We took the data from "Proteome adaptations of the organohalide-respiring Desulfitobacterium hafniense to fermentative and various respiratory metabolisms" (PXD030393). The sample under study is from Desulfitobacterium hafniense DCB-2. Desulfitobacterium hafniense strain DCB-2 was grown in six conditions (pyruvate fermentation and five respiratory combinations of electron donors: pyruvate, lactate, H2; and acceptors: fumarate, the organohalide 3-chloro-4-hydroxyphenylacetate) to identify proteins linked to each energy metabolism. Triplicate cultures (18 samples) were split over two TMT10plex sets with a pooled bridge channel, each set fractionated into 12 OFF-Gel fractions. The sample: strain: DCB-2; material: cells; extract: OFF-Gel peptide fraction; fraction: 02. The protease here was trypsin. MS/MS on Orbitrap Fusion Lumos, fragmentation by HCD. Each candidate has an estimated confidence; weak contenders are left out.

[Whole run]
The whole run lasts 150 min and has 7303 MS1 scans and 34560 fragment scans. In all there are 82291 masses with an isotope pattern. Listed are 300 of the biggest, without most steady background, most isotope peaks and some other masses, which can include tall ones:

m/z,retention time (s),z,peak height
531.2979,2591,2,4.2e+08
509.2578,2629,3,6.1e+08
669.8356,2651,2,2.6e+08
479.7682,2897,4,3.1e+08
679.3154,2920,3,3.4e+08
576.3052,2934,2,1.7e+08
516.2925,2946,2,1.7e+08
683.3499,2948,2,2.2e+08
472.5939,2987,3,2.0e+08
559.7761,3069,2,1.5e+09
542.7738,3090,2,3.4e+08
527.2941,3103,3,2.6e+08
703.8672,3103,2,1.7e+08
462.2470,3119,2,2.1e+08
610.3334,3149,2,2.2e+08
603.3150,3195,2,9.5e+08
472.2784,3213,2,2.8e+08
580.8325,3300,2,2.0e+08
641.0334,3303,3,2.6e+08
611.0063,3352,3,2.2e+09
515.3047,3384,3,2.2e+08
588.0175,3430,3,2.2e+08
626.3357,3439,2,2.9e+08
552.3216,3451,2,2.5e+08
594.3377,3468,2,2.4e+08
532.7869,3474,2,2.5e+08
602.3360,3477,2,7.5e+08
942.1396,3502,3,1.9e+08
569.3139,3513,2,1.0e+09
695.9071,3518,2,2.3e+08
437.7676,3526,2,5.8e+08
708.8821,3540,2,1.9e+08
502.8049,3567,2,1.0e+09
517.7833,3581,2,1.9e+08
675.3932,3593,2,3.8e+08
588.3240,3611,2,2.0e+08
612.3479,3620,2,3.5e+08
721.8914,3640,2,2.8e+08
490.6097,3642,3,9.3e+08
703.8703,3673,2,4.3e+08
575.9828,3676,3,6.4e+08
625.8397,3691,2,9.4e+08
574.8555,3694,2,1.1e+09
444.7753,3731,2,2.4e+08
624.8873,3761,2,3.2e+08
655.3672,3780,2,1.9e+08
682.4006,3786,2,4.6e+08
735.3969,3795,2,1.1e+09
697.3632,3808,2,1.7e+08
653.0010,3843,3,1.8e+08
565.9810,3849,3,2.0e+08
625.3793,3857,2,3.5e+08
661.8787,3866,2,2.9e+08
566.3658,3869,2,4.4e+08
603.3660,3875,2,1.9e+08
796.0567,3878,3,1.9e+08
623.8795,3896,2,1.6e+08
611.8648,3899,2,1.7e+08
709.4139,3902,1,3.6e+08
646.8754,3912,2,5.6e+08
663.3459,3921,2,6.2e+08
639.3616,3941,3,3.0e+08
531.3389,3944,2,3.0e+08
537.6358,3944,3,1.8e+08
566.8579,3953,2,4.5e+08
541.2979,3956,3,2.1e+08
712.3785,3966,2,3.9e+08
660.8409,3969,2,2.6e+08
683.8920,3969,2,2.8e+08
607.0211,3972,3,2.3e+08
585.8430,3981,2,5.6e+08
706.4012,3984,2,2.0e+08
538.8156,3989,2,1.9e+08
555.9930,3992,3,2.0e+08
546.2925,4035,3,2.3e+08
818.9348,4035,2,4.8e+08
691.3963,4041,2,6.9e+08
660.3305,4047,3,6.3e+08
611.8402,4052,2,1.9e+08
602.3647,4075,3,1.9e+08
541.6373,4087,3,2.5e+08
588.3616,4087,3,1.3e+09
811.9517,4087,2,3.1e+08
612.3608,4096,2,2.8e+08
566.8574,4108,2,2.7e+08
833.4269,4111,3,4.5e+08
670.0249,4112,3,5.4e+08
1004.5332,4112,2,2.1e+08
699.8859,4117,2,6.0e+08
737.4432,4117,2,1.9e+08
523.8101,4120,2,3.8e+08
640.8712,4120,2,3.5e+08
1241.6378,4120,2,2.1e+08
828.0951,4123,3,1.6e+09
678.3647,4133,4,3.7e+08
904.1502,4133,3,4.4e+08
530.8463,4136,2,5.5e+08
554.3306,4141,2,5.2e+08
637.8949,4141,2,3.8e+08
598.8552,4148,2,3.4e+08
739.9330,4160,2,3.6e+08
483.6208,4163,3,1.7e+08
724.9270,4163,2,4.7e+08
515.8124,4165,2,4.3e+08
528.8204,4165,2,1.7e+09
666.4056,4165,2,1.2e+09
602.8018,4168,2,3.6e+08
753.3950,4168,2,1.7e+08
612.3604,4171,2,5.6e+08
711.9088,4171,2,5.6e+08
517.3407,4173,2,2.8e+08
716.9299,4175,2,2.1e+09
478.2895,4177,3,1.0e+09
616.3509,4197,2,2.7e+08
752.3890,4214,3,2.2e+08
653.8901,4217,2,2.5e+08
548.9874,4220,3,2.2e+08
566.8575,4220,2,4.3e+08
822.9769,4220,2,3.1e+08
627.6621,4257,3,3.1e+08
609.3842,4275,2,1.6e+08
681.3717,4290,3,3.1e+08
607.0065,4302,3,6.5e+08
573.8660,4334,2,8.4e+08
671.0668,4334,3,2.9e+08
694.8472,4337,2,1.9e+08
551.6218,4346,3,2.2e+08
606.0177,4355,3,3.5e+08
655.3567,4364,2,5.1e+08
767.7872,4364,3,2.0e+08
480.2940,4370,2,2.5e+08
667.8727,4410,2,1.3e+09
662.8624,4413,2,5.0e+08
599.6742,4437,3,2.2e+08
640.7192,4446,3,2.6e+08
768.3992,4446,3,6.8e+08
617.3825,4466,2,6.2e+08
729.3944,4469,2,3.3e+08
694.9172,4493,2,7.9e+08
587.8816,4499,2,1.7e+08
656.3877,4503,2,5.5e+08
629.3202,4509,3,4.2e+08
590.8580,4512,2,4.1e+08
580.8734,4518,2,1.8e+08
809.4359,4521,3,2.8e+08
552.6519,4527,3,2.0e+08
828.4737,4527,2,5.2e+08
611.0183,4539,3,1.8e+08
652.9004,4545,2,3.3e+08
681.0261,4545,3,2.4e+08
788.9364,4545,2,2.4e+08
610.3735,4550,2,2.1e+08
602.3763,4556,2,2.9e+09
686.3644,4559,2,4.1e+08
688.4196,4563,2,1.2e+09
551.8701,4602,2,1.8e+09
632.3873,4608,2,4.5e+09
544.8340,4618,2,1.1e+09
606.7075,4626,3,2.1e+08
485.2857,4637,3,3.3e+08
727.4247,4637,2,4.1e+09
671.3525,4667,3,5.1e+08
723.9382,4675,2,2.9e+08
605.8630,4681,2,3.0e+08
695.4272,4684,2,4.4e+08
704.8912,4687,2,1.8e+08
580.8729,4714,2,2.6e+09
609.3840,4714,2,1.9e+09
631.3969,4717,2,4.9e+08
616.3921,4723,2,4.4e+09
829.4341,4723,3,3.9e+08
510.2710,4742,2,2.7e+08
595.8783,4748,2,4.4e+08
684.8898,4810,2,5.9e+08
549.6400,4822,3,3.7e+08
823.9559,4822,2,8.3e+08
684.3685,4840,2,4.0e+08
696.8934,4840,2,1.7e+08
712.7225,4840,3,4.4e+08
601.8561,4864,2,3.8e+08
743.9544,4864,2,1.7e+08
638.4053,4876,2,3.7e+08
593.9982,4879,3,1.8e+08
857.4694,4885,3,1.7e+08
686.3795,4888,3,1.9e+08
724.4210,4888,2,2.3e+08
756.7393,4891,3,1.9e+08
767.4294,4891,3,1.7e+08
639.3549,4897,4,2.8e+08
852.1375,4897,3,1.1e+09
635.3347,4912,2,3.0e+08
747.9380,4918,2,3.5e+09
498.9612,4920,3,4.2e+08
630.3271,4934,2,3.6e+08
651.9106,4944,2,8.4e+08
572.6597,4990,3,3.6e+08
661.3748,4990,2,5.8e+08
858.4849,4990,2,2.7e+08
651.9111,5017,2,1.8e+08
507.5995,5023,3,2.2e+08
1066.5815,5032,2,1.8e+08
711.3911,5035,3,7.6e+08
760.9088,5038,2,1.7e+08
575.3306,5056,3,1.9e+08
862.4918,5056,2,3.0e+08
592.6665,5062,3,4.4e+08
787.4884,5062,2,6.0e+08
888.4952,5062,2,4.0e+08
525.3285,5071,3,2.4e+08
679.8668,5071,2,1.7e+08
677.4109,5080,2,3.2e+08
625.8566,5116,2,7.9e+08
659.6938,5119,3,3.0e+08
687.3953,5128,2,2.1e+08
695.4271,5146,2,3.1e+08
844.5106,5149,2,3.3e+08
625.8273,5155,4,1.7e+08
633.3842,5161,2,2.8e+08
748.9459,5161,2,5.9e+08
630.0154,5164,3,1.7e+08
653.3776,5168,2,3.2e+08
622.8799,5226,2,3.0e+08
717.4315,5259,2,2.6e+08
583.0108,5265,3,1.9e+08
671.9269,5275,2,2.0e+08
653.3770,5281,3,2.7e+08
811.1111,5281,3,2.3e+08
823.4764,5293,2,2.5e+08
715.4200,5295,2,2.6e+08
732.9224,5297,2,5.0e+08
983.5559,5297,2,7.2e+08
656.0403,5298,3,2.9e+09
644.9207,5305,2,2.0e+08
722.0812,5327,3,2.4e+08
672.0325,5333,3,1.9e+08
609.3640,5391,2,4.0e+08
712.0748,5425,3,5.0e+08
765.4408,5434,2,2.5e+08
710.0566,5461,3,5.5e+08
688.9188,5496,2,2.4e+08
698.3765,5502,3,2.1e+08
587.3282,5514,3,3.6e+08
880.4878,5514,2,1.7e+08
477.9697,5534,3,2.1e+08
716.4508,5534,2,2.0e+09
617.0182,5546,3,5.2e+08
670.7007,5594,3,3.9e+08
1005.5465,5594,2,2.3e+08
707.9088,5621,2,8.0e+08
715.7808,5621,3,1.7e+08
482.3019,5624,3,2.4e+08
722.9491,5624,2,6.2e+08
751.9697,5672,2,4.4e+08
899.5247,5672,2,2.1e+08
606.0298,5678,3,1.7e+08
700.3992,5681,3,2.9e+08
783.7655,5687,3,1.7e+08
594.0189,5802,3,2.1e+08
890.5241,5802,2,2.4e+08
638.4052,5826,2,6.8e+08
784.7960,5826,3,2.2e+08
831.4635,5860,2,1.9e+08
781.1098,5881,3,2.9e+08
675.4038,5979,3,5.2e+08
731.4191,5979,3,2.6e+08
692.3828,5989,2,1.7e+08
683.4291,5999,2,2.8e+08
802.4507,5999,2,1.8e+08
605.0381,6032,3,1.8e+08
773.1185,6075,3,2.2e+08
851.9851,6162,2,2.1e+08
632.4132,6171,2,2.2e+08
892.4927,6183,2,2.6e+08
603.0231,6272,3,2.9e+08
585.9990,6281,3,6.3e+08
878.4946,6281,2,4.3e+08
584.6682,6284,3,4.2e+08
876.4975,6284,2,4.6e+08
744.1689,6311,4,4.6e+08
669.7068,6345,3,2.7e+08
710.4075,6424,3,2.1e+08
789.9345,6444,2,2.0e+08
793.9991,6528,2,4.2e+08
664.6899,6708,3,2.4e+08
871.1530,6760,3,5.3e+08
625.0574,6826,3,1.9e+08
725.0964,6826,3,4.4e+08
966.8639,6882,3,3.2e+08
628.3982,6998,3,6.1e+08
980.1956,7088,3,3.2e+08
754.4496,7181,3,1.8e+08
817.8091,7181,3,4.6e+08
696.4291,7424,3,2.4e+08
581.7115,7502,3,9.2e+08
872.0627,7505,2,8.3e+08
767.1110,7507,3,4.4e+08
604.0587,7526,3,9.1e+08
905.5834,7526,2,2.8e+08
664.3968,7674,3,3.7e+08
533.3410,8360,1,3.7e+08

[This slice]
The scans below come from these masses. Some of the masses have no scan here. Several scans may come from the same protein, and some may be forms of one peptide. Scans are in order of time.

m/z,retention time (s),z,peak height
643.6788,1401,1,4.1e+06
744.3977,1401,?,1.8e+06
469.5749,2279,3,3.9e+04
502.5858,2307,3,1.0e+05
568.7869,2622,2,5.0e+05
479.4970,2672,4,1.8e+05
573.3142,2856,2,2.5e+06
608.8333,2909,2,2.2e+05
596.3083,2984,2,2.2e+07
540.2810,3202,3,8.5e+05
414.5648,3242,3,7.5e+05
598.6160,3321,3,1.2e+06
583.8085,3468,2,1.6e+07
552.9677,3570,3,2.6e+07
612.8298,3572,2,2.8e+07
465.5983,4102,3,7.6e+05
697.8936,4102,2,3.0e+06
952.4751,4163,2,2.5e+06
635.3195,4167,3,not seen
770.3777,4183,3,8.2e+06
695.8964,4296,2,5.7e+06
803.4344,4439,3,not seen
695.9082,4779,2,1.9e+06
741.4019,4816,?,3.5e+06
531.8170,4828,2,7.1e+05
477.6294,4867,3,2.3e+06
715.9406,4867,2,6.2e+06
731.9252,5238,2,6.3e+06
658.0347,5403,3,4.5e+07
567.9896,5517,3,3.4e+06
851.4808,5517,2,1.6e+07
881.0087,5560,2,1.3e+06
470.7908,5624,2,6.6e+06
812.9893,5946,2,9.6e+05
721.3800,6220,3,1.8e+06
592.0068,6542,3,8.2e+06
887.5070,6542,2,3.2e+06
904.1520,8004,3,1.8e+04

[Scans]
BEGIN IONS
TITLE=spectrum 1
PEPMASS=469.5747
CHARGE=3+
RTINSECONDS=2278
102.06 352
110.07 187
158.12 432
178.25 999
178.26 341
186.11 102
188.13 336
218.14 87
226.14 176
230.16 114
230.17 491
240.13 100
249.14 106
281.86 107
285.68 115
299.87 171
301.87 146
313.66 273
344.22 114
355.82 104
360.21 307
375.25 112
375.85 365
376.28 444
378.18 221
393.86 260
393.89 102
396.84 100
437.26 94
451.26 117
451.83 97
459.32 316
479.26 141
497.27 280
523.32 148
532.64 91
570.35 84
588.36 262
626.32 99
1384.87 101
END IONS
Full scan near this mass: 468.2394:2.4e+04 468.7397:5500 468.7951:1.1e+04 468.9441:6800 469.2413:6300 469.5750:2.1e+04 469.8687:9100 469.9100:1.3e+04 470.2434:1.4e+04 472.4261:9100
Sequence: (tmt)-NH(ox)EEEM(ox)K(tmt)
Assignment confidence: 0.70
Protein: Keratin, type I cytoskeletal 10 (KRT10, P13645, Homo sapiens) (or a close relative), a common contaminant, if the peptide is right
Fragment matches: 230.17 (whole tag), 376.28 (y1), 102.06 (imm E), 459.32 (y2-CH4SO), 497.27 (b2), 313.66 (b3²⁺), 588.36 (y3-CH4SO), 378.18 (b4²⁺), 110.07 (imm H), 523.32 (y2), 479.26 (b2-H2O), 344.22 (b1), 249.14 (b2²⁺), 240.13 (b2-H2O²⁺), 626.32 (b3)

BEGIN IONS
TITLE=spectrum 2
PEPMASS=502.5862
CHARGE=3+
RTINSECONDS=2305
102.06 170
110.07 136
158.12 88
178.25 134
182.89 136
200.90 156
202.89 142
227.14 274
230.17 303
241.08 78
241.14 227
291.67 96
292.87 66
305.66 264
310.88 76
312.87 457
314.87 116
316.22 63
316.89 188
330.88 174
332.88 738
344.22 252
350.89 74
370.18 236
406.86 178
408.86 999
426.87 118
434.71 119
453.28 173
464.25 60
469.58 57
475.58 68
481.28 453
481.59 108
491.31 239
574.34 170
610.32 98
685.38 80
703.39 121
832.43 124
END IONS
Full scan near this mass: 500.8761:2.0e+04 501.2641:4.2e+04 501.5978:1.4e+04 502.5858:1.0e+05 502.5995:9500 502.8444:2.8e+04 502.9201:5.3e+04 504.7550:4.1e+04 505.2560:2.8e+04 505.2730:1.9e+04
Sequence: (tmt)-NHEEEM(ox)K(tmt)D
Assignment confidence: 0.99
Protein: Keratin, type I cytoskeletal 10 (KRT10, P13645, Homo sapiens) (or a close relative), a common contaminant
Fragment matches: 481.28 (b2), 230.17 (whole tag), 305.66 (b3²⁺), 344.22 (b1), 491.31 (y2), 370.18 (b4²⁺), 241.14 (b2²⁺), 453.28 (a2), 102.06 (imm E), 574.34 (y3-CH4SO), 110.07 (imm H), 832.43 (y5-CH4SO), 703.39 (y4-CH4SO), 434.71 (b5²⁺), 610.32 (b3), 316.22 (a1), 464.25 (b2-NH3)

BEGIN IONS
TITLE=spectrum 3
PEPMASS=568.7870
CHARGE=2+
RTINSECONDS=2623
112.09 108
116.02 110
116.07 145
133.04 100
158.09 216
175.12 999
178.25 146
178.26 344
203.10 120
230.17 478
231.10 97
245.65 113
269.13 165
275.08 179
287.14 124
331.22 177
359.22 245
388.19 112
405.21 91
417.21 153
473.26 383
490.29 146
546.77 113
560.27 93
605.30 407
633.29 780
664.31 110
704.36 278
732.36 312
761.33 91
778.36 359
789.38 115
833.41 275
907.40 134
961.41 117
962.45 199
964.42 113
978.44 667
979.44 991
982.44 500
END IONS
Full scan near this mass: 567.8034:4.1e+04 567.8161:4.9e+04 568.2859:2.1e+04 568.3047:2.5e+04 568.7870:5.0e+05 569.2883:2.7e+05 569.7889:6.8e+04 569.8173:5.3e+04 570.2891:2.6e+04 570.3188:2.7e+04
Sequence: (tmt)-ENC(cam)VTER
Assignment confidence: 0.99
Protein: Type I phosphodiesterase/nucleotide pyrophosphatase (Dhaf_0617, B8FV37)
Fragment matches: 175.12 (y1), 633.29 (b3), 230.17 (whole tag), 605.30 (a3), 473.26 (b2), 778.36 (y6), 732.36 (b4), 704.36 (a4), 833.41 (b5), 359.22 (b1), 158.09 (y1-NH3), 962.45 (b6), 275.08 (internal NC(cam)), 331.22 (a1), 287.14 (y2-NH3), 203.10 (internal TE-CO), 388.19 (y3-NH3), 664.31 (y5), 112.09 (imm R-NH3), 133.04 (imm C(cam)), 231.10 (internal TE), 560.27 (precursor-NH3²⁺), 405.21 (y3), 761.33 (y6-NH3)

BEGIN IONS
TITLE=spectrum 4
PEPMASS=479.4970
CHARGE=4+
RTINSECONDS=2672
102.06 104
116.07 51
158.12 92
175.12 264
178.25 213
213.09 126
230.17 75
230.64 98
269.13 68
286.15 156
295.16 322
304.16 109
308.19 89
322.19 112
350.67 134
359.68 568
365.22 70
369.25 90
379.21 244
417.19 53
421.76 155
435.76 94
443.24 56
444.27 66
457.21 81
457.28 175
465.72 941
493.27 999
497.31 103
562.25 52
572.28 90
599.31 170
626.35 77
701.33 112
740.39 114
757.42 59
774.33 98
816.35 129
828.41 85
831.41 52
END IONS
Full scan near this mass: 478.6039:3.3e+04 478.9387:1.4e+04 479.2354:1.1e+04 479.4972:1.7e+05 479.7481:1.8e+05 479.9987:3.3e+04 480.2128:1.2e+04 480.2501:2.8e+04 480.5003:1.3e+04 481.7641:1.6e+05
Sequence: (tmt)-RQENLDPDEERER
Assignment confidence: 0.99
Protein: Uncharacterized protein (Dhaf_2661, B8FW75)
Fragment matches: 493.27 (b6²⁺), 465.72 (y7²⁺), 359.68 (y5²⁺), 295.16 (y4²⁺), 175.12 (y1), 379.21 (b4²⁺), 599.31 (b8²⁺), 286.15 (y2-H2O), 350.67 (y5-H2O²⁺), 816.35 (y6-NH3), 213.09 (internal DP), 740.39 (b4-NH3), 322.19 (b3²⁺), 701.33 (y11²⁺), 304.16 (y2), 102.06 (imm E), 497.31 (b2-NH3), 230.64 (y3²⁺), 435.76 (b5²⁺), 572.28 (y4-NH3), 457.21 (y7-NH3²⁺), 626.35 (b3-NH3), 230.17 (whole tag), 757.42 (b4), 443.24 (y3-NH3), 417.19 (y6²⁺)

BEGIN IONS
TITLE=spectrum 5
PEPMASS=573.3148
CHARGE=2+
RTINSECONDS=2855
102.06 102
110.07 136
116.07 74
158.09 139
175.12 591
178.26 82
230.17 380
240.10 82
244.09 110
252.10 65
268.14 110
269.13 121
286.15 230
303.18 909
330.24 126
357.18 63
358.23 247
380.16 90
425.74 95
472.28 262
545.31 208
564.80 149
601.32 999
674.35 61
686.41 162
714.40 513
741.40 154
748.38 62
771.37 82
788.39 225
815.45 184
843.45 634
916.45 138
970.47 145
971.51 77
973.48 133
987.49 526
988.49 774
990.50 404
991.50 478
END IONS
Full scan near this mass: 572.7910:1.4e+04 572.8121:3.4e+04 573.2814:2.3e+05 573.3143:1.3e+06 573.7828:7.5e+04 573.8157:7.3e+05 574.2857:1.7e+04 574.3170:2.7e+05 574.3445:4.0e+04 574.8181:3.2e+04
Sequence: (tmt)-QNELEQR
Assignment confidence: 0.99
Protein: DUF1694 domain-containing protein (Dhaf_4210, B8FTX5)
Fragment matches: 601.32 (b3), 303.18 (y2), 843.45 (b5), 175.12 (y1), 714.40 (b4), 230.17 (whole tag), 472.28 (b2), 358.23 (b1), 286.15 (y2-NH3), 788.39 (y6), 545.31 (y4), 815.45 (a5), 686.41 (a4), 564.80 (precursor-NH3²⁺), 158.09 (y1-NH3), 330.24 (a1), 244.09 (internal NE), 102.06 (imm E), 771.37 (y6-NH3), 971.51 (b6), 357.18 (internal NEL), 674.35 (y5)

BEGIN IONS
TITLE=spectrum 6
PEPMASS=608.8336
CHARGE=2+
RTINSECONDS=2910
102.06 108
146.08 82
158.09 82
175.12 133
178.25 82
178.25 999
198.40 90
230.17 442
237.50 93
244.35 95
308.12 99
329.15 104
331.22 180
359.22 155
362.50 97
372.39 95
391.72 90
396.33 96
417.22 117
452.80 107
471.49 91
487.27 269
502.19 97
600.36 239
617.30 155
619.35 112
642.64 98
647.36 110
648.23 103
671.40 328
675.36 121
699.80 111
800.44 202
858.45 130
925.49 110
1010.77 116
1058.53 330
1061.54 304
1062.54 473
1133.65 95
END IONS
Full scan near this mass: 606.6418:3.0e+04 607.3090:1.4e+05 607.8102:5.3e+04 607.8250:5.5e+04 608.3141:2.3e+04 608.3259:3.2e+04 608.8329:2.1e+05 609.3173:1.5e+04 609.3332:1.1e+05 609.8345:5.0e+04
Sequence: (tmt)-EQLAEQNR
Assignment confidence: 0.99
Protein: Keratin, type I cytoskeletal 10 (KRT10, P13645, Homo sapiens) (or a close relative), a common contaminant
Fragment matches: 230.17 (whole tag), 671.40 (b4), 487.27 (b2), 600.36 (b3), 800.44 (b5), 331.22 (a1), 359.22 (b1), 617.30 (y5), 175.12 (y1), 858.45 (y7), 417.22 (y3), 102.06 (imm E), 329.15 (internal AEQ), 158.09 (y1-NH3)

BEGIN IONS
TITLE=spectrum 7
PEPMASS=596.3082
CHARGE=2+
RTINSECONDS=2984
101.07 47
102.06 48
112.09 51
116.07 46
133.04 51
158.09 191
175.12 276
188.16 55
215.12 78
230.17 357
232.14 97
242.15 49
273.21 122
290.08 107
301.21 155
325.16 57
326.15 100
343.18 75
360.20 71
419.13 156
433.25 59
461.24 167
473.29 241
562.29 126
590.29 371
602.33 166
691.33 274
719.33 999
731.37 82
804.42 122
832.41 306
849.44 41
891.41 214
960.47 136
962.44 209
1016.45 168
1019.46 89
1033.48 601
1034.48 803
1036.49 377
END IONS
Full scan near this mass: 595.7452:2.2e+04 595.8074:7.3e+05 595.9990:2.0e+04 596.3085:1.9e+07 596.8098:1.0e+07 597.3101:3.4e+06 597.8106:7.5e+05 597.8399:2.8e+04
Sequence: (tmt)-AC(cam)EEIQGR
Assignment confidence: 0.99
Protein: Formate dehydrogenase, alpha subunit (Dhaf_1398, B8FNS9)
Fragment matches: 719.33 (b4), 590.29 (b3), 230.17 (whole tag), 832.41 (b5), 175.12 (y1), 691.33 (a4), 473.29 (y4), 891.41 (y7), 158.09 (y1-NH3), 461.24 (b2), 602.33 (y5), 419.13 (internal C(cam)EE), 301.21 (b1), 960.47 (b6), 562.29 (a3), 804.42 (a5), 273.21 (a1), 290.08 (internal C(cam)E), 232.14 (y2), 731.37 (y6), 215.12 (y2-NH3), 343.18 (y3-NH3), 360.20 (y3), 433.25 (a2), 133.04 (imm C(cam)), 112.09 (imm R-NH3), 242.15 (internal IQ), 102.06 (imm E), 101.07 (imm Q)

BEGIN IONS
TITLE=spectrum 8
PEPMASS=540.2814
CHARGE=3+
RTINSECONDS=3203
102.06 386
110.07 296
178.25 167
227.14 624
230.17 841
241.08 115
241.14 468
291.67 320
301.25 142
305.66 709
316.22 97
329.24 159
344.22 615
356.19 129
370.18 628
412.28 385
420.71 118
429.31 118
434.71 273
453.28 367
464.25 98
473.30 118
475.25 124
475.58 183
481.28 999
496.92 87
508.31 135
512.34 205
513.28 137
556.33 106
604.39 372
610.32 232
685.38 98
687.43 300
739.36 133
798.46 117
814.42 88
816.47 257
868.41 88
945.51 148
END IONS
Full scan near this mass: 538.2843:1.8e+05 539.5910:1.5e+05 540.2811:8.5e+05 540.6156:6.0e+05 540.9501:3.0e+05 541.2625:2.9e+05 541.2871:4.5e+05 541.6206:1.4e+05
Against scan 2, the neutral mass is about 113.09 Da heavier. The peaks in common include that scan's b1, b2, b2²⁺, b3, b3²⁺, b4²⁺ and b5²⁺. Moved by the same mass: scan 2's y2 to 604.39 (y3 here).
Sequence: (tmt)-NHEEEM(ox)K(tmt)DL
Assignment confidence: 0.99
Protein: Keratin, type I cytoskeletal 10 (KRT10, P13645, Homo sapiens) (or a close relative), a common contaminant
Fragment matches: 481.28 (b2), 230.17 (whole tag), 305.66 (b3²⁺), 370.18 (b4²⁺), 344.22 (b1), 241.14 (b2²⁺), 102.06 (imm E), 604.39 (y3), 453.28 (a2), 687.43 (y4-CH4SO), 110.07 (imm H), 434.71 (b5²⁺), 816.47 (y5-CH4SO), 610.32 (b3), 945.51 (y6-CH4SO), 739.36 (b4), 473.30 (internal K(tmt)D), 464.25 (b2-NH3), 316.22 (a1), 868.41 (b5)

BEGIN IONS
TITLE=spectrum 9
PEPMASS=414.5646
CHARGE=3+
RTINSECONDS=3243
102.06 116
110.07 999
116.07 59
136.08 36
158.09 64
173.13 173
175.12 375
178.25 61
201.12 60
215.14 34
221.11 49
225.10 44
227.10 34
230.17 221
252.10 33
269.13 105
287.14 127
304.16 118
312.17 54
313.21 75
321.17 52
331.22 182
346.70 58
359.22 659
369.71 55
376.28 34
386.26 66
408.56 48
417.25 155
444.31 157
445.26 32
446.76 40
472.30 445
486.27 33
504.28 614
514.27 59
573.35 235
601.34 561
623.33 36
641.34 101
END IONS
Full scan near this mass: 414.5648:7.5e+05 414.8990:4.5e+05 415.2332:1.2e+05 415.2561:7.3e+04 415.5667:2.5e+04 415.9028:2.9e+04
Sequence: (tmt)-ELEHSIER
Assignment confidence: 0.99
Protein: Sigma54 specific transcriptional regulator, Fis family (Dhaf_0233, B8G0N2)
Fragment matches: 110.07 (imm H), 359.22 (b1), 504.28 (y4), 601.34 (b3), 472.30 (b2), 175.12 (y1), 573.35 (a3), 230.17 (whole tag), 331.22 (a1), 173.13 (internal SI-CO), 444.31 (a2), 417.25 (y3), 287.14 (y2-NH3), 304.16 (y2), 102.06 (imm E), 641.34 (y5), 158.09 (y1-NH3), 201.12 (internal SI), 369.71 (b4²⁺), 312.17 (y5-H2O²⁺), 321.17 (y5²⁺), 408.56 (precursor-H2O³⁺), 225.10 (internal HS), 623.33 (y5-H2O), 486.27 (y4-H2O)

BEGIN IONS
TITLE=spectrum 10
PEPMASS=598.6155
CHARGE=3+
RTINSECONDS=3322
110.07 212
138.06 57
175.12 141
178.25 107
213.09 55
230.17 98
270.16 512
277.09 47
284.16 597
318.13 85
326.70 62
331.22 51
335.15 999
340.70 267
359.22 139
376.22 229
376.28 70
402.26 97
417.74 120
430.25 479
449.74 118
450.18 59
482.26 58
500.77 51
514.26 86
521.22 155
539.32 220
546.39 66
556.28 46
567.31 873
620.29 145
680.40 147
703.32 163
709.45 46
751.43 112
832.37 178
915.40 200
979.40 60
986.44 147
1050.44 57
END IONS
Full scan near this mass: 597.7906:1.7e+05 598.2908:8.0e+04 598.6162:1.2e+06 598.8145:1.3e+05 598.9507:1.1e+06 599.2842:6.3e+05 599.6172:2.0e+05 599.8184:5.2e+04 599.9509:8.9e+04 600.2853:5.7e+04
Sequence: (tmt)-EAHLAM(ox)EM(ox)VADC(cam)R
Assignment confidence: 0.99
Protein: Arginase (Dhaf_0755, B8FW33)
Fragment matches: 335.15 (y2), 567.31 (b3), 284.16 (b3²⁺), 430.25 (b2), 340.70 (b4²⁺), 376.22 (b5²⁺), 539.32 (a3), 110.07 (imm H), 832.37 (y7-CH4SO), 703.32 (y6-CH4SO), 521.22 (y4), 680.40 (b4), 620.29 (y5), 175.12 (y1), 359.22 (b1), 449.74 (b6²⁺), 751.43 (b5), 230.17 (whole tag), 402.26 (a2), 514.26 (b7²⁺), 318.13 (y2-NH3), 979.40 (y8-CH4SO), 450.18 (y3), 1050.44 (y9-CH4SO), 331.22 (a1), 277.09 (internal M(ox)E)

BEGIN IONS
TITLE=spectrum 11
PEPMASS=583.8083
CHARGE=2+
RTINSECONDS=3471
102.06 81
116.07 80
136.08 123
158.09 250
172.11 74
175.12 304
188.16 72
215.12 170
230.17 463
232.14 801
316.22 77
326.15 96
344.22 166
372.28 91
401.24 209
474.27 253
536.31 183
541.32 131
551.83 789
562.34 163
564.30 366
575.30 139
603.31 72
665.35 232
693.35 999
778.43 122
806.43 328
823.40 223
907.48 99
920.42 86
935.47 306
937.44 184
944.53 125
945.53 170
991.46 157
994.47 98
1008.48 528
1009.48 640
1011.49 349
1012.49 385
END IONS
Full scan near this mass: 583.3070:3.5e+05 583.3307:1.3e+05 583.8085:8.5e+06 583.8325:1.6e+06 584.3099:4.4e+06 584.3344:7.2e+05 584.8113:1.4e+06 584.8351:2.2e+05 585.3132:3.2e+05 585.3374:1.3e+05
Sequence: (tmt)-NGYELEGR
Assignment confidence: 0.99
Protein: GCN5-related N-acetyltransferase (Dhaf_2123, B8FS21)
Fragment matches: 693.35 (b4), 232.14 (y2), 230.17 (whole tag), 564.30 (b3), 806.43 (b5), 935.47 (b6), 175.12 (y1), 474.27 (y4), 158.09 (y1-NH3), 665.35 (a4), 823.40 (y7), 401.24 (b2), 536.31 (a3), 215.12 (y2-NH3), 344.22 (b1), 575.30 (precursor-NH3²⁺), 136.08 (imm Y), 778.43 (a5), 907.48 (a6), 102.06 (imm E), 316.22 (a1), 603.31 (y5)

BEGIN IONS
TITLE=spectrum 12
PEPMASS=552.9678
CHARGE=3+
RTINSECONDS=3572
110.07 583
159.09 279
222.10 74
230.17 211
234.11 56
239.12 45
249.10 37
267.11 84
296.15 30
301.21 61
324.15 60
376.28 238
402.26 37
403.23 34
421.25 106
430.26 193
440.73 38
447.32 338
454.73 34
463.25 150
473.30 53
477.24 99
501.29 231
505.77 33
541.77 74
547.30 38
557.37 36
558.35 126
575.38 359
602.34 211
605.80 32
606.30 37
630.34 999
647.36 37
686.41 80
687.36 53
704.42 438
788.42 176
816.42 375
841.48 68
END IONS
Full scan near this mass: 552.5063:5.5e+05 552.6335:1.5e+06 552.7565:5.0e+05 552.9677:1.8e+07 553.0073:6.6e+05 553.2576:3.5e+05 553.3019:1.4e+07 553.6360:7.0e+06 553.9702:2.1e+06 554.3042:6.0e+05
Sequence: not identified

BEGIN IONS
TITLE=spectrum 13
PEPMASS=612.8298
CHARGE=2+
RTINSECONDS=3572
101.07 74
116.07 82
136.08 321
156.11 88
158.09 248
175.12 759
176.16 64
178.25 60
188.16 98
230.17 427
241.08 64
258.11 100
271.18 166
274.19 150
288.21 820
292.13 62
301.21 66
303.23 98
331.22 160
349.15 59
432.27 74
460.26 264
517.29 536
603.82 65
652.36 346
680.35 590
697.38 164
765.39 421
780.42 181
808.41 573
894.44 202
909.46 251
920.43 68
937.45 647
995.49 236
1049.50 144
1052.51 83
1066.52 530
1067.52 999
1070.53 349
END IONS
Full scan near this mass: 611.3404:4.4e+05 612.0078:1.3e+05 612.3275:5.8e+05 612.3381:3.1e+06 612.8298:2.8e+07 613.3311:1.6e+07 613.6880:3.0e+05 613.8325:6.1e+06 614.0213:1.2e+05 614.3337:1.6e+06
Sequence: (tmt)-TEGYQELR
Assignment confidence: 0.99
Protein: Formate dehydrogenase, alpha subunit (Dhaf_1398, B8FNS9)
Fragment matches: 288.21 (y2), 175.12 (y1), 937.45 (b6), 680.35 (b4), 808.41 (b5), 517.29 (b3), 230.17 (whole tag), 765.39 (y6), 652.36 (a4), 136.08 (imm Y), 460.26 (b2), 909.46 (a6), 158.09 (y1-NH3), 894.44 (y7), 780.42 (a5), 271.18 (y2-NH3), 331.22 (b1), 258.11 (internal QE), 303.23 (a1), 432.27 (a2), 101.07 (imm Q), 920.43 (b6-NH3), 603.82 (precursor-H2O²⁺), 292.13 (internal YQ), 349.15 (internal GYQ)

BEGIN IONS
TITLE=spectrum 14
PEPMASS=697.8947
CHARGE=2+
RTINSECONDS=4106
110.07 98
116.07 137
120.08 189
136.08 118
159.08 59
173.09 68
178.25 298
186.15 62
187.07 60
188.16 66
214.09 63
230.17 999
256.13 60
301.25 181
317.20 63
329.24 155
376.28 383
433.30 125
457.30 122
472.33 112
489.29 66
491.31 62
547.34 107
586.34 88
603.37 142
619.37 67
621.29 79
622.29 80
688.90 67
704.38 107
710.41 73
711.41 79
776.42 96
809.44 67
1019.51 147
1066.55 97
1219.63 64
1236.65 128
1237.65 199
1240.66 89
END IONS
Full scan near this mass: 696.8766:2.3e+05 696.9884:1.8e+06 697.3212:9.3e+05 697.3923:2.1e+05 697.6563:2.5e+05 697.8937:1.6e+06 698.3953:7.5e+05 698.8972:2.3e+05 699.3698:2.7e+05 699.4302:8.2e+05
Sequence: (tmt)-VQEW(kyn)QDK(tmt)
Assignment confidence: 0.90
Protein: Pyridoxal phosphate homeostasis protein (Dhaf_4047, B8FT41)
Fragment matches: 230.17 (whole tag), 376.28 (y1), 301.25 (a1), 329.24 (b1), 1019.51 (b6), 457.30 (b2), 1066.55 (y6), 776.42 (b4), 586.34 (b3), 619.37 (y3), 809.44 (y4), 491.31 (y2)

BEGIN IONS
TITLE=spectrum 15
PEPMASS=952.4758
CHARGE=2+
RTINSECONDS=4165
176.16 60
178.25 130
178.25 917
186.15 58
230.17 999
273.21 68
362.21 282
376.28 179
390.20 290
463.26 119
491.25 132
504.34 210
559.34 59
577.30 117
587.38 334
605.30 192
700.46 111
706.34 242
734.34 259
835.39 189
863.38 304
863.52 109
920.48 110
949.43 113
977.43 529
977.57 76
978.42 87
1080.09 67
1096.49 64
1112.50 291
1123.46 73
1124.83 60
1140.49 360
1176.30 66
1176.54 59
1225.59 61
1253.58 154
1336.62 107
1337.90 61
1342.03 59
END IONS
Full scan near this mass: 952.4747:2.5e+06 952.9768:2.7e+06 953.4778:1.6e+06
Sequence: (tmt)-C(cam)TNEENYLM(ox)QK(tmt)
Assignment confidence: 0.99
Protein: Formate dehydrogenase, alpha subunit (Dhaf_1398, B8FNS9)
Fragment matches: 230.17 (whole tag), 977.43 (b6), 1140.49 (b7), 587.38 (y3-CH4SO), 863.38 (b5), 1112.50 (a7), 390.20 (b1), 362.21 (a1), 734.34 (b4), 706.34 (a4), 504.34 (y2), 605.30 (b3), 835.39 (a5), 376.28 (y1), 1253.58 (b8), 491.25 (b2), 463.26 (a2), 577.30 (a3), 949.43 (a6), 700.46 (y4-CH4SO), 920.48 (precursor-CH4SO²⁺), 863.52 (y5-CH4SO), 1336.62 (b9-CH4SO), 977.57 (y6-CH4SO), 1123.46 (b7-NH3), 1225.59 (a8)

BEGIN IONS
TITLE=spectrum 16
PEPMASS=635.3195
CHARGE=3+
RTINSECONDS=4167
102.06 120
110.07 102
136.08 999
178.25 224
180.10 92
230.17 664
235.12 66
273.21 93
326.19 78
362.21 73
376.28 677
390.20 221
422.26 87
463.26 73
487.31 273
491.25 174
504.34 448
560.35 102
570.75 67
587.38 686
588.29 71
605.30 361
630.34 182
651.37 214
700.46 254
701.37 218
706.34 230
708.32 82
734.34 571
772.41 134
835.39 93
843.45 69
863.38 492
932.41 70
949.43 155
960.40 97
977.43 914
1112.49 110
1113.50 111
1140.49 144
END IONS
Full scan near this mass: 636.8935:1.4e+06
The same neutral mass as scan 15, in a different charge state and at about the same time. The peaks in common include scan 15's b2, b3, b4, b5, b6, b7, y1 and y2.
Sequence: (tmt)-C(cam)TNEENYLM(ox)QK(tmt)
Assignment confidence: 0.99
Protein: Formate dehydrogenase, alpha subunit (Dhaf_1398, B8FNS9)
Fragment matches: 136.08 (imm Y), 977.43 (b6), 587.38 (y3-CH4SO), 376.28 (y1), 230.17 (whole tag), 734.34 (b4), 863.38 (b5), 504.34 (y2), 605.30 (b3), 487.31 (y2-NH3), 700.46 (y4-CH4SO), 706.34 (a4), 390.20 (b1), 651.37 (y3), 491.25 (b2), 949.43 (a6), 1140.49 (b7), 102.06 (imm E), 1113.50 (a7 13C), 1112.49 (a7), 960.40 (b6-NH3), 835.39 (a5), 326.19 (y3²⁺), 362.21 (a1), 463.26 (a2)

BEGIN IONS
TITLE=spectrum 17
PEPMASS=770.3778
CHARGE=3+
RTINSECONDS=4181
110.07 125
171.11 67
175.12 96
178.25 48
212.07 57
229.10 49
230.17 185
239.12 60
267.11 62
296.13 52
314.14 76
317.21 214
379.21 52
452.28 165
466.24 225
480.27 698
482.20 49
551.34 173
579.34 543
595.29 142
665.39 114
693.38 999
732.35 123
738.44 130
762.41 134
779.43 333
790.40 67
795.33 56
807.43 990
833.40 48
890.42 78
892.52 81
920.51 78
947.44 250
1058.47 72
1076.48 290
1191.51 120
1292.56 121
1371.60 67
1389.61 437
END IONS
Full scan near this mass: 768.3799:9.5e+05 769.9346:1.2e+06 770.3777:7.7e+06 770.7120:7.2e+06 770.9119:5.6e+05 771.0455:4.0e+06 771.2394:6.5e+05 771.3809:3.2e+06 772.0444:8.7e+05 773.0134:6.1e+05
Sequence: (tmt)-SYVNNIPTDEGGTHESGFR
Assignment confidence: 0.99
Protein: DNA topoisomerase (ATP-hydrolyzing) (Dhaf_2676, B8FW90)
Fragment matches: 693.38 (b4), 807.43 (b5), 480.27 (b2), 579.34 (b3), 1389.61 (y13), 779.43 (a5), 1076.48 (y10), 947.44 (y9), 466.24 (y4), 317.21 (b1), 230.17 (whole tag), 551.34 (a3), 452.28 (a2), 595.29 (y5), 110.07 (imm H), 732.35 (y6), 1292.56 (y12), 1191.51 (y11), 665.39 (a4), 175.12 (y1), 892.52 (a6), 890.42 (y8), 920.51 (b6), 314.14 (internal PTD), 1058.47 (y10-H2O), 1371.60 (y13-H2O), 790.40 (b5-NH3), 267.11 (internal HE), 239.12 (internal TH), 379.21 (y3), 296.13 (internal PTD-H2O), 229.10 (internal NN), 833.40 (y7)

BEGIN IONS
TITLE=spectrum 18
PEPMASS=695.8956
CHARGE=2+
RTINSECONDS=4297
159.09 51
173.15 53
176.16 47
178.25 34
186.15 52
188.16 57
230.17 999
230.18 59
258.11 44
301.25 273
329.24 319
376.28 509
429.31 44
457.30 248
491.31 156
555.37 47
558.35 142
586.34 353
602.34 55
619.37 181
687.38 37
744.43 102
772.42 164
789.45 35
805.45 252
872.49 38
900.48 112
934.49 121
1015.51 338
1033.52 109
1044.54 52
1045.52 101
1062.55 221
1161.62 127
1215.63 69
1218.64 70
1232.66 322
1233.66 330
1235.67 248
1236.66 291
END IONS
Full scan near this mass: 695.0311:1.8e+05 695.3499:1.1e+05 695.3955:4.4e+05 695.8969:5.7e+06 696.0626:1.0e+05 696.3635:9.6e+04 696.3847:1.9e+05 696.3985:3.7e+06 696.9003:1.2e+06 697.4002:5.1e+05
Relative to scan 14, the neutral mass is about 4.00 Da lighter. Shared peaks include that scan's b1, b2, b3, y1, y2 and y3. Shifted by that mass: scan 14's b4 to 772.42, b6 to 1015.51, y4 to 805.45, y6 to 1062.55.
Sequence: (tmt)-VQEWQDK(tmt)
Assignment confidence: 0.99
Protein: Pyridoxal phosphate homeostasis protein (Dhaf_4047, B8FT41)
Fragment matches: 230.17 (whole tag), 376.28 (y1), 586.34 (b3), 1015.51 (b6), 329.24 (b1), 301.25 (a1), 805.45 (y4), 457.30 (b2), 1062.55 (y6), 619.37 (y3), 772.42 (b4), 491.31 (y2), 558.35 (a3), 934.49 (y5), 900.48 (b5), 744.43 (a4), 1045.52 (y6-NH3), 602.34 (y3-NH3), 1044.54 (y6-H2O), 159.09 (imm W), 429.31 (a2), 258.11 (internal QE), 872.49 (a5), 687.38 (precursor-NH3²⁺)

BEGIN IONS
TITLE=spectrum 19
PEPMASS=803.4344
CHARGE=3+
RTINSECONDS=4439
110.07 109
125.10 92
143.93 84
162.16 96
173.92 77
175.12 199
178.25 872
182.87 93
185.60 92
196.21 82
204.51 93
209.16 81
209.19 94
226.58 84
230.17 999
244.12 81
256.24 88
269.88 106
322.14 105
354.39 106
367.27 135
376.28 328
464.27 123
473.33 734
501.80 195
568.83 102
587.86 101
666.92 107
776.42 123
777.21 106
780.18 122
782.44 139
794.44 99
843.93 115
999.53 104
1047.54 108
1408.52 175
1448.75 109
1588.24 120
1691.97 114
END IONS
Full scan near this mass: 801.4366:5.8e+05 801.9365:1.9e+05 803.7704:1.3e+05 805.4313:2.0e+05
Sequence: unassigned

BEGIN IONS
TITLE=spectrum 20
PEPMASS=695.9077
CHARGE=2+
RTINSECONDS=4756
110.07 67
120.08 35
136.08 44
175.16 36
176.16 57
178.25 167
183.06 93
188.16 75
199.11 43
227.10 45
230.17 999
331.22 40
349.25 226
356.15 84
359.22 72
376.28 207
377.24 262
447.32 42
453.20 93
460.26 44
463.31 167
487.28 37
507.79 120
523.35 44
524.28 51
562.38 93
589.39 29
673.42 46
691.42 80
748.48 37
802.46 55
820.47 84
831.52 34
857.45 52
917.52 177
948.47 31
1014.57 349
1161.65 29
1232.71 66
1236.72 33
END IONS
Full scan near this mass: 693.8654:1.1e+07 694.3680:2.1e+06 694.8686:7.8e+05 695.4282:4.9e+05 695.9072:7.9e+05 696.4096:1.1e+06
Sequence: (tmt)-FPPEEVSK(tmt)
Assignment confidence: 0.99
Protein: Formate dehydrogenase, alpha subunit (Dhaf_1398, B8FNS9)
Fragment matches: 230.17 (whole tag), 1014.57 (y7), 377.24 (b1), 349.25 (a1), 376.28 (y1), 917.52 (y6), 463.31 (y2), 507.79 (y7²⁺), 562.38 (y3), 453.20 (internal PPEE), 356.15 (internal PEE), 820.47 (y5), 691.42 (y4), 802.46 (y5-H2O), 673.42 (y4-H2O), 227.10 (internal PE), 199.11 (internal PE-CO), 120.08 (imm F)

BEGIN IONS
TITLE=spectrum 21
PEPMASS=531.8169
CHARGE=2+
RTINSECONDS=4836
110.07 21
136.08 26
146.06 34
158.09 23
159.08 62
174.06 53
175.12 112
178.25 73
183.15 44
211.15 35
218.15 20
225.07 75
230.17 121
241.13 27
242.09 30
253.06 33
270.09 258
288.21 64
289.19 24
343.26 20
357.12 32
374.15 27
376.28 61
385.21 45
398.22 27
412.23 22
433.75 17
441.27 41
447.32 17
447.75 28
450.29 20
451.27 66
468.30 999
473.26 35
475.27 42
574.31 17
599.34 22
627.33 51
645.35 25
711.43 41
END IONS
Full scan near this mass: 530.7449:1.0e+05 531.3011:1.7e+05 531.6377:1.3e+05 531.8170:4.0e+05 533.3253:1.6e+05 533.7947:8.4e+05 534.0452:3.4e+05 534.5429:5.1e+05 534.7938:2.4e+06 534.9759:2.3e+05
Sequence: unassigned

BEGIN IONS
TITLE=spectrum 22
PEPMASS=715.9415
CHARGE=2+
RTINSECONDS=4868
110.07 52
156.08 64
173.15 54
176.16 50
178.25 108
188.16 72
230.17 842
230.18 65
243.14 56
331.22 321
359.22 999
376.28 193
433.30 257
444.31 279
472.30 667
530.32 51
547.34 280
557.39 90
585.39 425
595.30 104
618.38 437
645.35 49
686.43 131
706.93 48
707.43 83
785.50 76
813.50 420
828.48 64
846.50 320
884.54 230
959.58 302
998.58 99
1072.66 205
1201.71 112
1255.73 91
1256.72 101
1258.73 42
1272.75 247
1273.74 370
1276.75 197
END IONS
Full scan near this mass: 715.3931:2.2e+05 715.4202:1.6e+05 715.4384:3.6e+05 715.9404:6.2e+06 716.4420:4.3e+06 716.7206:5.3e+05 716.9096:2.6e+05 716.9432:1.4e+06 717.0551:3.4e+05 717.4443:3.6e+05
Sequence: (tmt)-EIIEVANGK(tmt)
Assignment confidence: 0.99
Protein: Altronate dehydratase (Dhaf_3275, B8G2E3)
Fragment matches: 359.22 (b1), 230.17 (whole tag), 472.30 (b2), 618.38 (y4), 585.39 (b3), 813.50 (b5), 331.22 (a1), 846.50 (y6), 959.58 (y7), 547.34 (y3), 444.31 (a2), 433.30 (y2), 884.54 (b6), 1072.66 (y8), 376.28 (y1), 998.58 (b7), 557.39 (a3), 707.43 (precursor-NH3²⁺), 785.50 (a5), 828.48 (y6-H2O), 243.14 (internal IE), 530.32 (y3-NH3), 706.93 (precursor-H2O²⁺)

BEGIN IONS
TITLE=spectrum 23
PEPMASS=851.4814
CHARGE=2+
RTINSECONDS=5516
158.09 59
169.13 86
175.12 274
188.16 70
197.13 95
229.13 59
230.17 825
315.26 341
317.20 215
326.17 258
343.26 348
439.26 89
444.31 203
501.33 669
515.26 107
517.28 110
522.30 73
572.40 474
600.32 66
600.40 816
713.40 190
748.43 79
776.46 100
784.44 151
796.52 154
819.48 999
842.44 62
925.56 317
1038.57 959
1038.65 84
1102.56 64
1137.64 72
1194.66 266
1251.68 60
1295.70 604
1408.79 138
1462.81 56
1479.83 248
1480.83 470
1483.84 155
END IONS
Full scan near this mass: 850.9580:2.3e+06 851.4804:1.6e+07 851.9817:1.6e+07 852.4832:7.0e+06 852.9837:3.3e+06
Sequence: (tmt)-ITGVPVELM(ox)AEAAR
Assignment confidence: 0.99
Protein: Formate dehydrogenase, alpha subunit (Dhaf_1398, B8FNS9)
Fragment matches: 819.48 (precursor-CH4SO²⁺), 1038.57 (y10-CH4SO), 230.17 (whole tag), 600.40 (b4), 501.33 (b3), 1295.70 (y13-CH4SO), 572.40 (a4), 343.26 (b1), 315.26 (a1), 925.56 (b7), 175.12 (y1), 1194.66 (y12-CH4SO), 326.17 (internal PVE), 317.20 (y3), 444.31 (b2), 713.40 (y7-CH4SO), 796.52 (b6), 517.28 (y5), 439.26 (internal PVEL), 1038.65 (b8), 1137.64 (y11-CH4SO), 600.32 (y6-CH4SO), 1102.56 (y10), 842.44 (y8-CH4SO), 229.13 (y2-NH3), 158.09 (y1-NH3)

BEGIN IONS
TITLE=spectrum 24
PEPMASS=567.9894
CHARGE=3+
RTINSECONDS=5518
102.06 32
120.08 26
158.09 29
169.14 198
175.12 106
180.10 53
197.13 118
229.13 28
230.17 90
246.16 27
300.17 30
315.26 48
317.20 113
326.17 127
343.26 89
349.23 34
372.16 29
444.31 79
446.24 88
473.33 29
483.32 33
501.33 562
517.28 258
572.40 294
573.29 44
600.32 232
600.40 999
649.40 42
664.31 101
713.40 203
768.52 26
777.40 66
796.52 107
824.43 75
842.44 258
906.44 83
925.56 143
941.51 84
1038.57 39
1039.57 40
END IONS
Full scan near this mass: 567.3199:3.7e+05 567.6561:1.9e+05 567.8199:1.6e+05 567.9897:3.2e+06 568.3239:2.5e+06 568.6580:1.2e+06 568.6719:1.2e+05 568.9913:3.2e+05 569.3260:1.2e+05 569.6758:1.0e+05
Same neutral mass as scan 23, in a different charge state and at about the same time. Recurring here: that scan's b2, b3, b4, b6, b7, y1, y3 and y5.
Sequence: (tmt)-ITGVPVELM(ox)AEAAR
Assignment confidence: 0.99
Protein: Formate dehydrogenase, alpha subunit (Dhaf_1398, B8FNS9)
Fragment matches: 600.40 (b4), 501.33 (b3), 572.40 (a4), 517.28 (y5), 842.44 (y8-CH4SO), 600.32 (y6-CH4SO), 713.40 (y7-CH4SO), 169.14 (internal VP-CO), 925.56 (b7), 326.17 (internal PVE), 197.13 (internal VP), 317.20 (y3), 796.52 (b6), 175.12 (y1), 664.31 (y6), 230.17 (whole tag), 343.26 (b1), 446.24 (y4), 941.51 (y9-CH4SO), 906.44 (y8), 444.31 (b2), 777.40 (y7), 315.26 (a1), 1039.57 (y10-CH4SO 13C), 1038.57 (y10-CH4SO), 483.32 (b3-H2O), 102.06 (imm E), 300.17 (y3-NH3), 158.09 (y1-NH3), 473.33 (a3), 229.13 (y2-NH3), 246.16 (y2), 768.52 (a6)

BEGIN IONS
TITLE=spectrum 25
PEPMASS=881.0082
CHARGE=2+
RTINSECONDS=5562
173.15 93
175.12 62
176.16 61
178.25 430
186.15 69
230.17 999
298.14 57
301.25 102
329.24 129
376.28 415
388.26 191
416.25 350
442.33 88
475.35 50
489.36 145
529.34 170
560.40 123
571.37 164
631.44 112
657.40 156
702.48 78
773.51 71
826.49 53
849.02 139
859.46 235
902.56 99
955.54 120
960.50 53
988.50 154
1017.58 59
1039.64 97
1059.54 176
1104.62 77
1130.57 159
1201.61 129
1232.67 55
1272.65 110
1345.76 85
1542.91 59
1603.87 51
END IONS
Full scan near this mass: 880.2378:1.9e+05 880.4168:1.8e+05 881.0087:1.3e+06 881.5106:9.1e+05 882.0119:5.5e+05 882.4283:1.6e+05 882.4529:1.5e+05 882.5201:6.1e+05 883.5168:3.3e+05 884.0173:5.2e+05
Sequence: (tmt)-WLQSDEAAAAIK(tmt)
Assignment confidence: 0.99
Protein: ABC-type phosphate transport system periplasmic component-like protein (Dhaf_0121, B8FZA7)
Fragment matches: 230.17 (whole tag), 376.28 (y1), 416.25 (b1), 859.46 (b5), 388.26 (a1), 1059.54 (b7), 529.34 (b2), 1130.57 (b8), 657.40 (b3), 988.50 (b6), 489.36 (y2), 1201.61 (b9), 560.40 (y3), 631.44 (y4), 1272.65 (b10), 902.56 (y7), 1345.76 (y11), 702.48 (y5), 1104.62 (y9), 773.51 (y6), 1017.58 (y8), 1232.67 (y10), 960.50 (a6)

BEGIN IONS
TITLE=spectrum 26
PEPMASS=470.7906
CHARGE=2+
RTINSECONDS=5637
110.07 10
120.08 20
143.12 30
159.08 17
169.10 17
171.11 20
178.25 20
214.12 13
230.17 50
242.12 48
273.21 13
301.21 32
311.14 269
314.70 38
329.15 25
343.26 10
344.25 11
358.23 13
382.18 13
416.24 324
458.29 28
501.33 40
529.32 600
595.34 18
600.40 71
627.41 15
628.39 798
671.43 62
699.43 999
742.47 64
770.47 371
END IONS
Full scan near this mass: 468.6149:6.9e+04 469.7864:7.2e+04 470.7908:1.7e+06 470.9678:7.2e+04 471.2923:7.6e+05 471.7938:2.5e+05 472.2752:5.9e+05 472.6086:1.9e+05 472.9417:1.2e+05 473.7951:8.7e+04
Sequence: unassigned

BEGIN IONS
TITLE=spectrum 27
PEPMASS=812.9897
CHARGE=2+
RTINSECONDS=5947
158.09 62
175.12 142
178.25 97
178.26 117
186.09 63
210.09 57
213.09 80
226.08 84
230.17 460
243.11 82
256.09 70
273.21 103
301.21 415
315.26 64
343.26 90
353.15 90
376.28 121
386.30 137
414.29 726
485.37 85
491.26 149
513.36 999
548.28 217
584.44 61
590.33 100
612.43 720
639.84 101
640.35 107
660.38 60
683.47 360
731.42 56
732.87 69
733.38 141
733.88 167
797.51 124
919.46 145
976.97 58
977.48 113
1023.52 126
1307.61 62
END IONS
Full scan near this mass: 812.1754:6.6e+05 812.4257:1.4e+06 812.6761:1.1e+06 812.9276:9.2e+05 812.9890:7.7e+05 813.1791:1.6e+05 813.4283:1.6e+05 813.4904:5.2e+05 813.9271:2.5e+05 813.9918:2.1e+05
Sequence: (tmt)-ITSEAYELIK(tmt)
Assignment confidence: 0.90
Protein: Sporulation integral membrane protein YtvI (Dhaf_2924, B8FYM4)
Fragment matches: 230.17 (whole tag), 1023.52 (b7), 376.28 (y1), 343.26 (b1), 315.26 (a1), 584.44 (y3-H2O), 660.38 (b4), 731.42 (b5)

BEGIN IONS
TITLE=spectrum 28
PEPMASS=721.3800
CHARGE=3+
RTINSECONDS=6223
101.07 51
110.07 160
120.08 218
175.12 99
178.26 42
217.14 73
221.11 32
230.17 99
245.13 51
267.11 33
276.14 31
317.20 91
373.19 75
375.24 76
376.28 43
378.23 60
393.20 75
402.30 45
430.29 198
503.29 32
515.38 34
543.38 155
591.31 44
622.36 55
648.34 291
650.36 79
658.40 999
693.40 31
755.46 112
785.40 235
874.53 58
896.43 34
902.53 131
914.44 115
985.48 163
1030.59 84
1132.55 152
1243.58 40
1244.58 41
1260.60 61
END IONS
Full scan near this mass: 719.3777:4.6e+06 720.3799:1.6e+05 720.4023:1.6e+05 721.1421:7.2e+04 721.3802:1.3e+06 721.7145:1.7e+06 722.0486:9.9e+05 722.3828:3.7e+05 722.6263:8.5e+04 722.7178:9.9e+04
Sequence: (tmt)-SLIDPFQFAEHGSESIR
Assignment confidence: 0.99
Protein: tRNA dimethylallyltransferase (miaA, B8FWE4)
Fragment matches: 658.40 (b4), 648.34 (y6), 785.40 (y7), 120.08 (imm F), 430.29 (b2), 985.48 (y9), 110.07 (imm H), 543.38 (b3), 1132.55 (y10), 902.53 (b6), 914.44 (y8), 755.46 (b5), 230.17 (whole tag), 175.12 (y1), 317.20 (b1), 1030.59 (b7), 375.24 (y3), 393.20 (y7²⁺), 373.19 (internal PFQ), 217.14 (internal PF-CO), 1260.60 (y11), 874.53 (a6), 101.07 (imm Q), 245.13 (internal PF), 402.30 (a2), 591.31 (y5), 1244.58 (y11-NH3 13C), 1243.58 (y11-NH3), 896.43 (y8-H2O), 515.38 (a3), 267.11 (internal EH), 276.14 (internal FQ)

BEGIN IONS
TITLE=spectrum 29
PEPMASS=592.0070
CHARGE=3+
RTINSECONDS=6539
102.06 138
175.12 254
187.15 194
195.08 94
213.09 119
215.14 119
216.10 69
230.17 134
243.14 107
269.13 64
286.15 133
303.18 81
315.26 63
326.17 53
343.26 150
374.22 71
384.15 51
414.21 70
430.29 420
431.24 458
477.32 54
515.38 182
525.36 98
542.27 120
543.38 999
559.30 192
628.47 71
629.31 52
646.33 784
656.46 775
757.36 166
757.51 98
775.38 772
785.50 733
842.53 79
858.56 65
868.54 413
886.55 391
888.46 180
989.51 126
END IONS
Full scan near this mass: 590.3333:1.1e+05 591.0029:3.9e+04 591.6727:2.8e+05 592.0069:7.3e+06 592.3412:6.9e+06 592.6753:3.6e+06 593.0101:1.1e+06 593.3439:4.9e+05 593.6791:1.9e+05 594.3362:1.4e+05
Sequence: (tmt)-LSLLETLESQGAQR
Assignment confidence: 0.99
Protein: Pyridoxal phosphate homeostasis protein (Dhaf_4047, B8FT41)
Fragment matches: 543.38 (b3), 646.33 (y6), 656.46 (b4), 775.38 (y7), 785.50 (b5), 431.24 (y4), 430.29 (b2), 868.54 (b6-H2O), 886.55 (b6), 175.12 (y1), 187.15 (internal TL-CO), 559.30 (y5), 515.38 (a3), 888.46 (y8), 757.36 (y7-H2O), 343.26 (b1), 102.06 (imm E), 230.17 (whole tag), 286.15 (y2-NH3), 989.51 (y9), 542.27 (y5-NH3), 215.14 (internal TL), 243.14 (internal LE), 525.36 (b3-H2O), 757.51 (a5), 303.18 (y2), 628.47 (a4), 374.22 (y3), 414.21 (y4-NH3), 216.10 (internal SQ), 858.56 (a6), 315.26 (a1), 629.31 (y6-NH3)

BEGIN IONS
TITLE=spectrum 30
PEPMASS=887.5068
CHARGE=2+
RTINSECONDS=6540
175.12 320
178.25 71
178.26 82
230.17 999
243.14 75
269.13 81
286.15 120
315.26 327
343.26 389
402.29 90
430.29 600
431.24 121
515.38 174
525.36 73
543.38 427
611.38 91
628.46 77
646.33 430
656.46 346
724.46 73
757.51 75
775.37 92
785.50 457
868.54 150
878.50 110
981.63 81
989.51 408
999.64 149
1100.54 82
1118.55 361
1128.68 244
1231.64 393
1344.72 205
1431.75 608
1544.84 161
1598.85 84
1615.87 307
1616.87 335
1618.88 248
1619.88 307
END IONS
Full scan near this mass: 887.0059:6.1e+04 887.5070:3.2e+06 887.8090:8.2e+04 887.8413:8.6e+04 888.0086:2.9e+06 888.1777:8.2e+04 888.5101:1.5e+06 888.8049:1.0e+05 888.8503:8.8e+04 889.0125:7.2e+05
The same neutral mass as scan 29, in a different charge state and at about the same time. Recurring here: that scan's b3, b4, b5, y1, y4, y6, y7 and y9.
Sequence: (tmt)-LSLLETLESQGAQR
Assignment confidence: 0.99
Protein: Pyridoxal phosphate homeostasis protein (Dhaf_4047, B8FT41)
Fragment matches: 230.17 (whole tag), 1431.75 (y13), 430.29 (b2), 785.50 (b5), 646.33 (y6), 543.38 (b3), 989.51 (y9), 1231.64 (y11), 343.26 (b1), 1118.55 (y10), 656.46 (b4), 315.26 (a1), 175.12 (y1), 1128.68 (b8), 1344.72 (y12), 515.38 (a3), 868.54 (b6-H2O), 999.64 (b7), 431.24 (y4), 286.15 (y2-NH3), 878.50 (precursor-H2O²⁺), 775.37 (y7), 402.29 (a2), 1100.54 (y10-H2O), 981.63 (b7-H2O), 628.46 (a4), 243.14 (internal LE), 757.51 (a5), 525.36 (b3-H2O)

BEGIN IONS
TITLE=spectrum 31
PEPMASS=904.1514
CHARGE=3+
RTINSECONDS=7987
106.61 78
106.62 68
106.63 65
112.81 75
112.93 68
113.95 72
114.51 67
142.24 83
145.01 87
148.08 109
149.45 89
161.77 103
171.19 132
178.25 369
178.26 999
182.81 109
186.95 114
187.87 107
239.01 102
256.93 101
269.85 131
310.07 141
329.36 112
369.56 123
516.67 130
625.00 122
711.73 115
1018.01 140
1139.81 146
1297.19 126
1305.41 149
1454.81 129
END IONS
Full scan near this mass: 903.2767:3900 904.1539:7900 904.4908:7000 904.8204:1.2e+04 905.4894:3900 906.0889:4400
Sequence: no reliable match

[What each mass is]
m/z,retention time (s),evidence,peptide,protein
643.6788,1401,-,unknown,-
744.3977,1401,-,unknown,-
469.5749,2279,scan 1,(tmt)-NH(ox)EEEM(ox)K(tmt) (uncertain),"KRT10 of Homo sapiens (or a close relative), a contaminant, if the peptide is right"
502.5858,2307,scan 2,(tmt)-NHEEEM(ox)K(tmt)D,"KRT10 of Homo sapiens (or a close relative), a contaminant"
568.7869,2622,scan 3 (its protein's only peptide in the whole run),(tmt)-ENC(cam)VTER,Type I phosphodiesterase/nucleotide pyrophosphatase (B8FV37) (rests on one peptide)
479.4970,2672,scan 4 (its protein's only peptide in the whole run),(tmt)-RQENLDPDEERER,Uncharacterized protein (B8FW75) (rests on one peptide)
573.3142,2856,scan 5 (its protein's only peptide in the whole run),(tmt)-QNELEQR,DUF1694 domain-containing protein (B8FTX5) (rests on one peptide)
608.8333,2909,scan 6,(tmt)-EQLAEQNR,"KRT10 of Homo sapiens (or a close relative), a contaminant"
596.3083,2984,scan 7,(tmt)-AC(cam)EEIQGR,"Formate dehydrogenase, alpha subunit (B8FNS9)"
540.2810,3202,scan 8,(tmt)-NHEEEM(ox)K(tmt)DL,"KRT10 of Homo sapiens (or a close relative), a contaminant"
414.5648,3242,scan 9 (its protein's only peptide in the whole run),(tmt)-ELEHSIER,"Sigma54 specific transcriptional regulator, Fis family (B8G0N2) (rests on one peptide)"
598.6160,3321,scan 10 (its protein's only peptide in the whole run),(tmt)-EAHLAM(ox)EM(ox)VADC(cam)R,Arginase (B8FW33) (rests on one peptide)
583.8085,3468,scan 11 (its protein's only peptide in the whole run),(tmt)-NGYELEGR,GCN5-related N-acetyltransferase (B8FS21) (rests on one peptide)
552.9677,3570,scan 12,unknown,-
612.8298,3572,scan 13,(tmt)-TEGYQELR,"Formate dehydrogenase, alpha subunit (B8FNS9)"
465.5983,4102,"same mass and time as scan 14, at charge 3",(tmt)-VQEW(kyn)QDK(tmt),Pyridoxal phosphate homeostasis protein (B8FT41)
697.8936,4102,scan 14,(tmt)-VQEW(kyn)QDK(tmt),Pyridoxal phosphate homeostasis protein (B8FT41)
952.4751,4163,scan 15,(tmt)-C(cam)TNEENYLM(ox)QK(tmt),"Formate dehydrogenase, alpha subunit (B8FNS9)"
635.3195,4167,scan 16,(tmt)-C(cam)TNEENYLM(ox)QK(tmt),"Formate dehydrogenase, alpha subunit (B8FNS9)"
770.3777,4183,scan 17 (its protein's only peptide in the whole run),(tmt)-SYVNNIPTDEGGTHESGFR,DNA topoisomerase (ATP-hydrolyzing) (B8FW90) (rests on one peptide)
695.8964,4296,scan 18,(tmt)-VQEWQDK(tmt),Pyridoxal phosphate homeostasis protein (B8FT41)
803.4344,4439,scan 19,unknown,-
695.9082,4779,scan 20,(tmt)-FPPEEVSK(tmt),"Formate dehydrogenase, alpha subunit (B8FNS9)"
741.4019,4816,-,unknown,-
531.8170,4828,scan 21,unknown,-
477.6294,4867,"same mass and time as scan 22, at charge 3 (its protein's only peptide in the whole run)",(tmt)-EIIEVANGK(tmt),Altronate dehydratase (B8G2E3) (rests on one peptide)
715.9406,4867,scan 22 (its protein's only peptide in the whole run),(tmt)-EIIEVANGK(tmt),Altronate dehydratase (B8G2E3) (rests on one peptide)
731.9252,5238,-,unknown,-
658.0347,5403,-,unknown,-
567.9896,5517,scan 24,(tmt)-ITGVPVELM(ox)AEAAR,"Formate dehydrogenase, alpha subunit (B8FNS9)"
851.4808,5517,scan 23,(tmt)-ITGVPVELM(ox)AEAAR,"Formate dehydrogenase, alpha subunit (B8FNS9)"
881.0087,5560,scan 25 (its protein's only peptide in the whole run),(tmt)-WLQSDEAAAAIK(tmt),ABC-type phosphate transport system periplasmic component-like protein (B8FZA7) (rests on one peptide)
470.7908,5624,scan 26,unknown,-
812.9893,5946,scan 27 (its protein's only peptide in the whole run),(tmt)-ITSEAYELIK(tmt),Sporulation integral membrane protein YtvI (B8FYM4) (rests on one peptide)
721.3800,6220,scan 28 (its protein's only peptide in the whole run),(tmt)-SLIDPFQFAEHGSESIR,miaA (rests on one peptide)
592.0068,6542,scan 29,(tmt)-LSLLETLESQGAQR,Pyridoxal phosphate homeostasis protein (B8FT41)
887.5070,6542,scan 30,(tmt)-LSLLETLESQGAQR,Pyridoxal phosphate homeostasis protein (B8FT41)
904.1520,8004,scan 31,unknown,-

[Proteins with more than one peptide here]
- Scans 2, 6 and 8: 3 peptides of Keratin, type I cytoskeletal 10 (KRT10, P13645, Homo sapiens), a common contaminant. These scans cover residues 286-294 and 326-333 of its 584 residues. Scan 1 may belong here too.
- Scans 7, 13, 15, 16, 20, 23 and 24: 5 peptides of Formate dehydrogenase, alpha subunit (Dhaf_1398, B8FNS9). These scans cover residues 157-164, 325-335, 462-469 and 475-496 of its 893 residues.
- Scans 14, 18, 29 and 30: 2 peptides of Pyridoxal phosphate homeostasis protein (Dhaf_4047, B8FT41). These scans cover residues 58-64 and 101-114 of its 233 residues.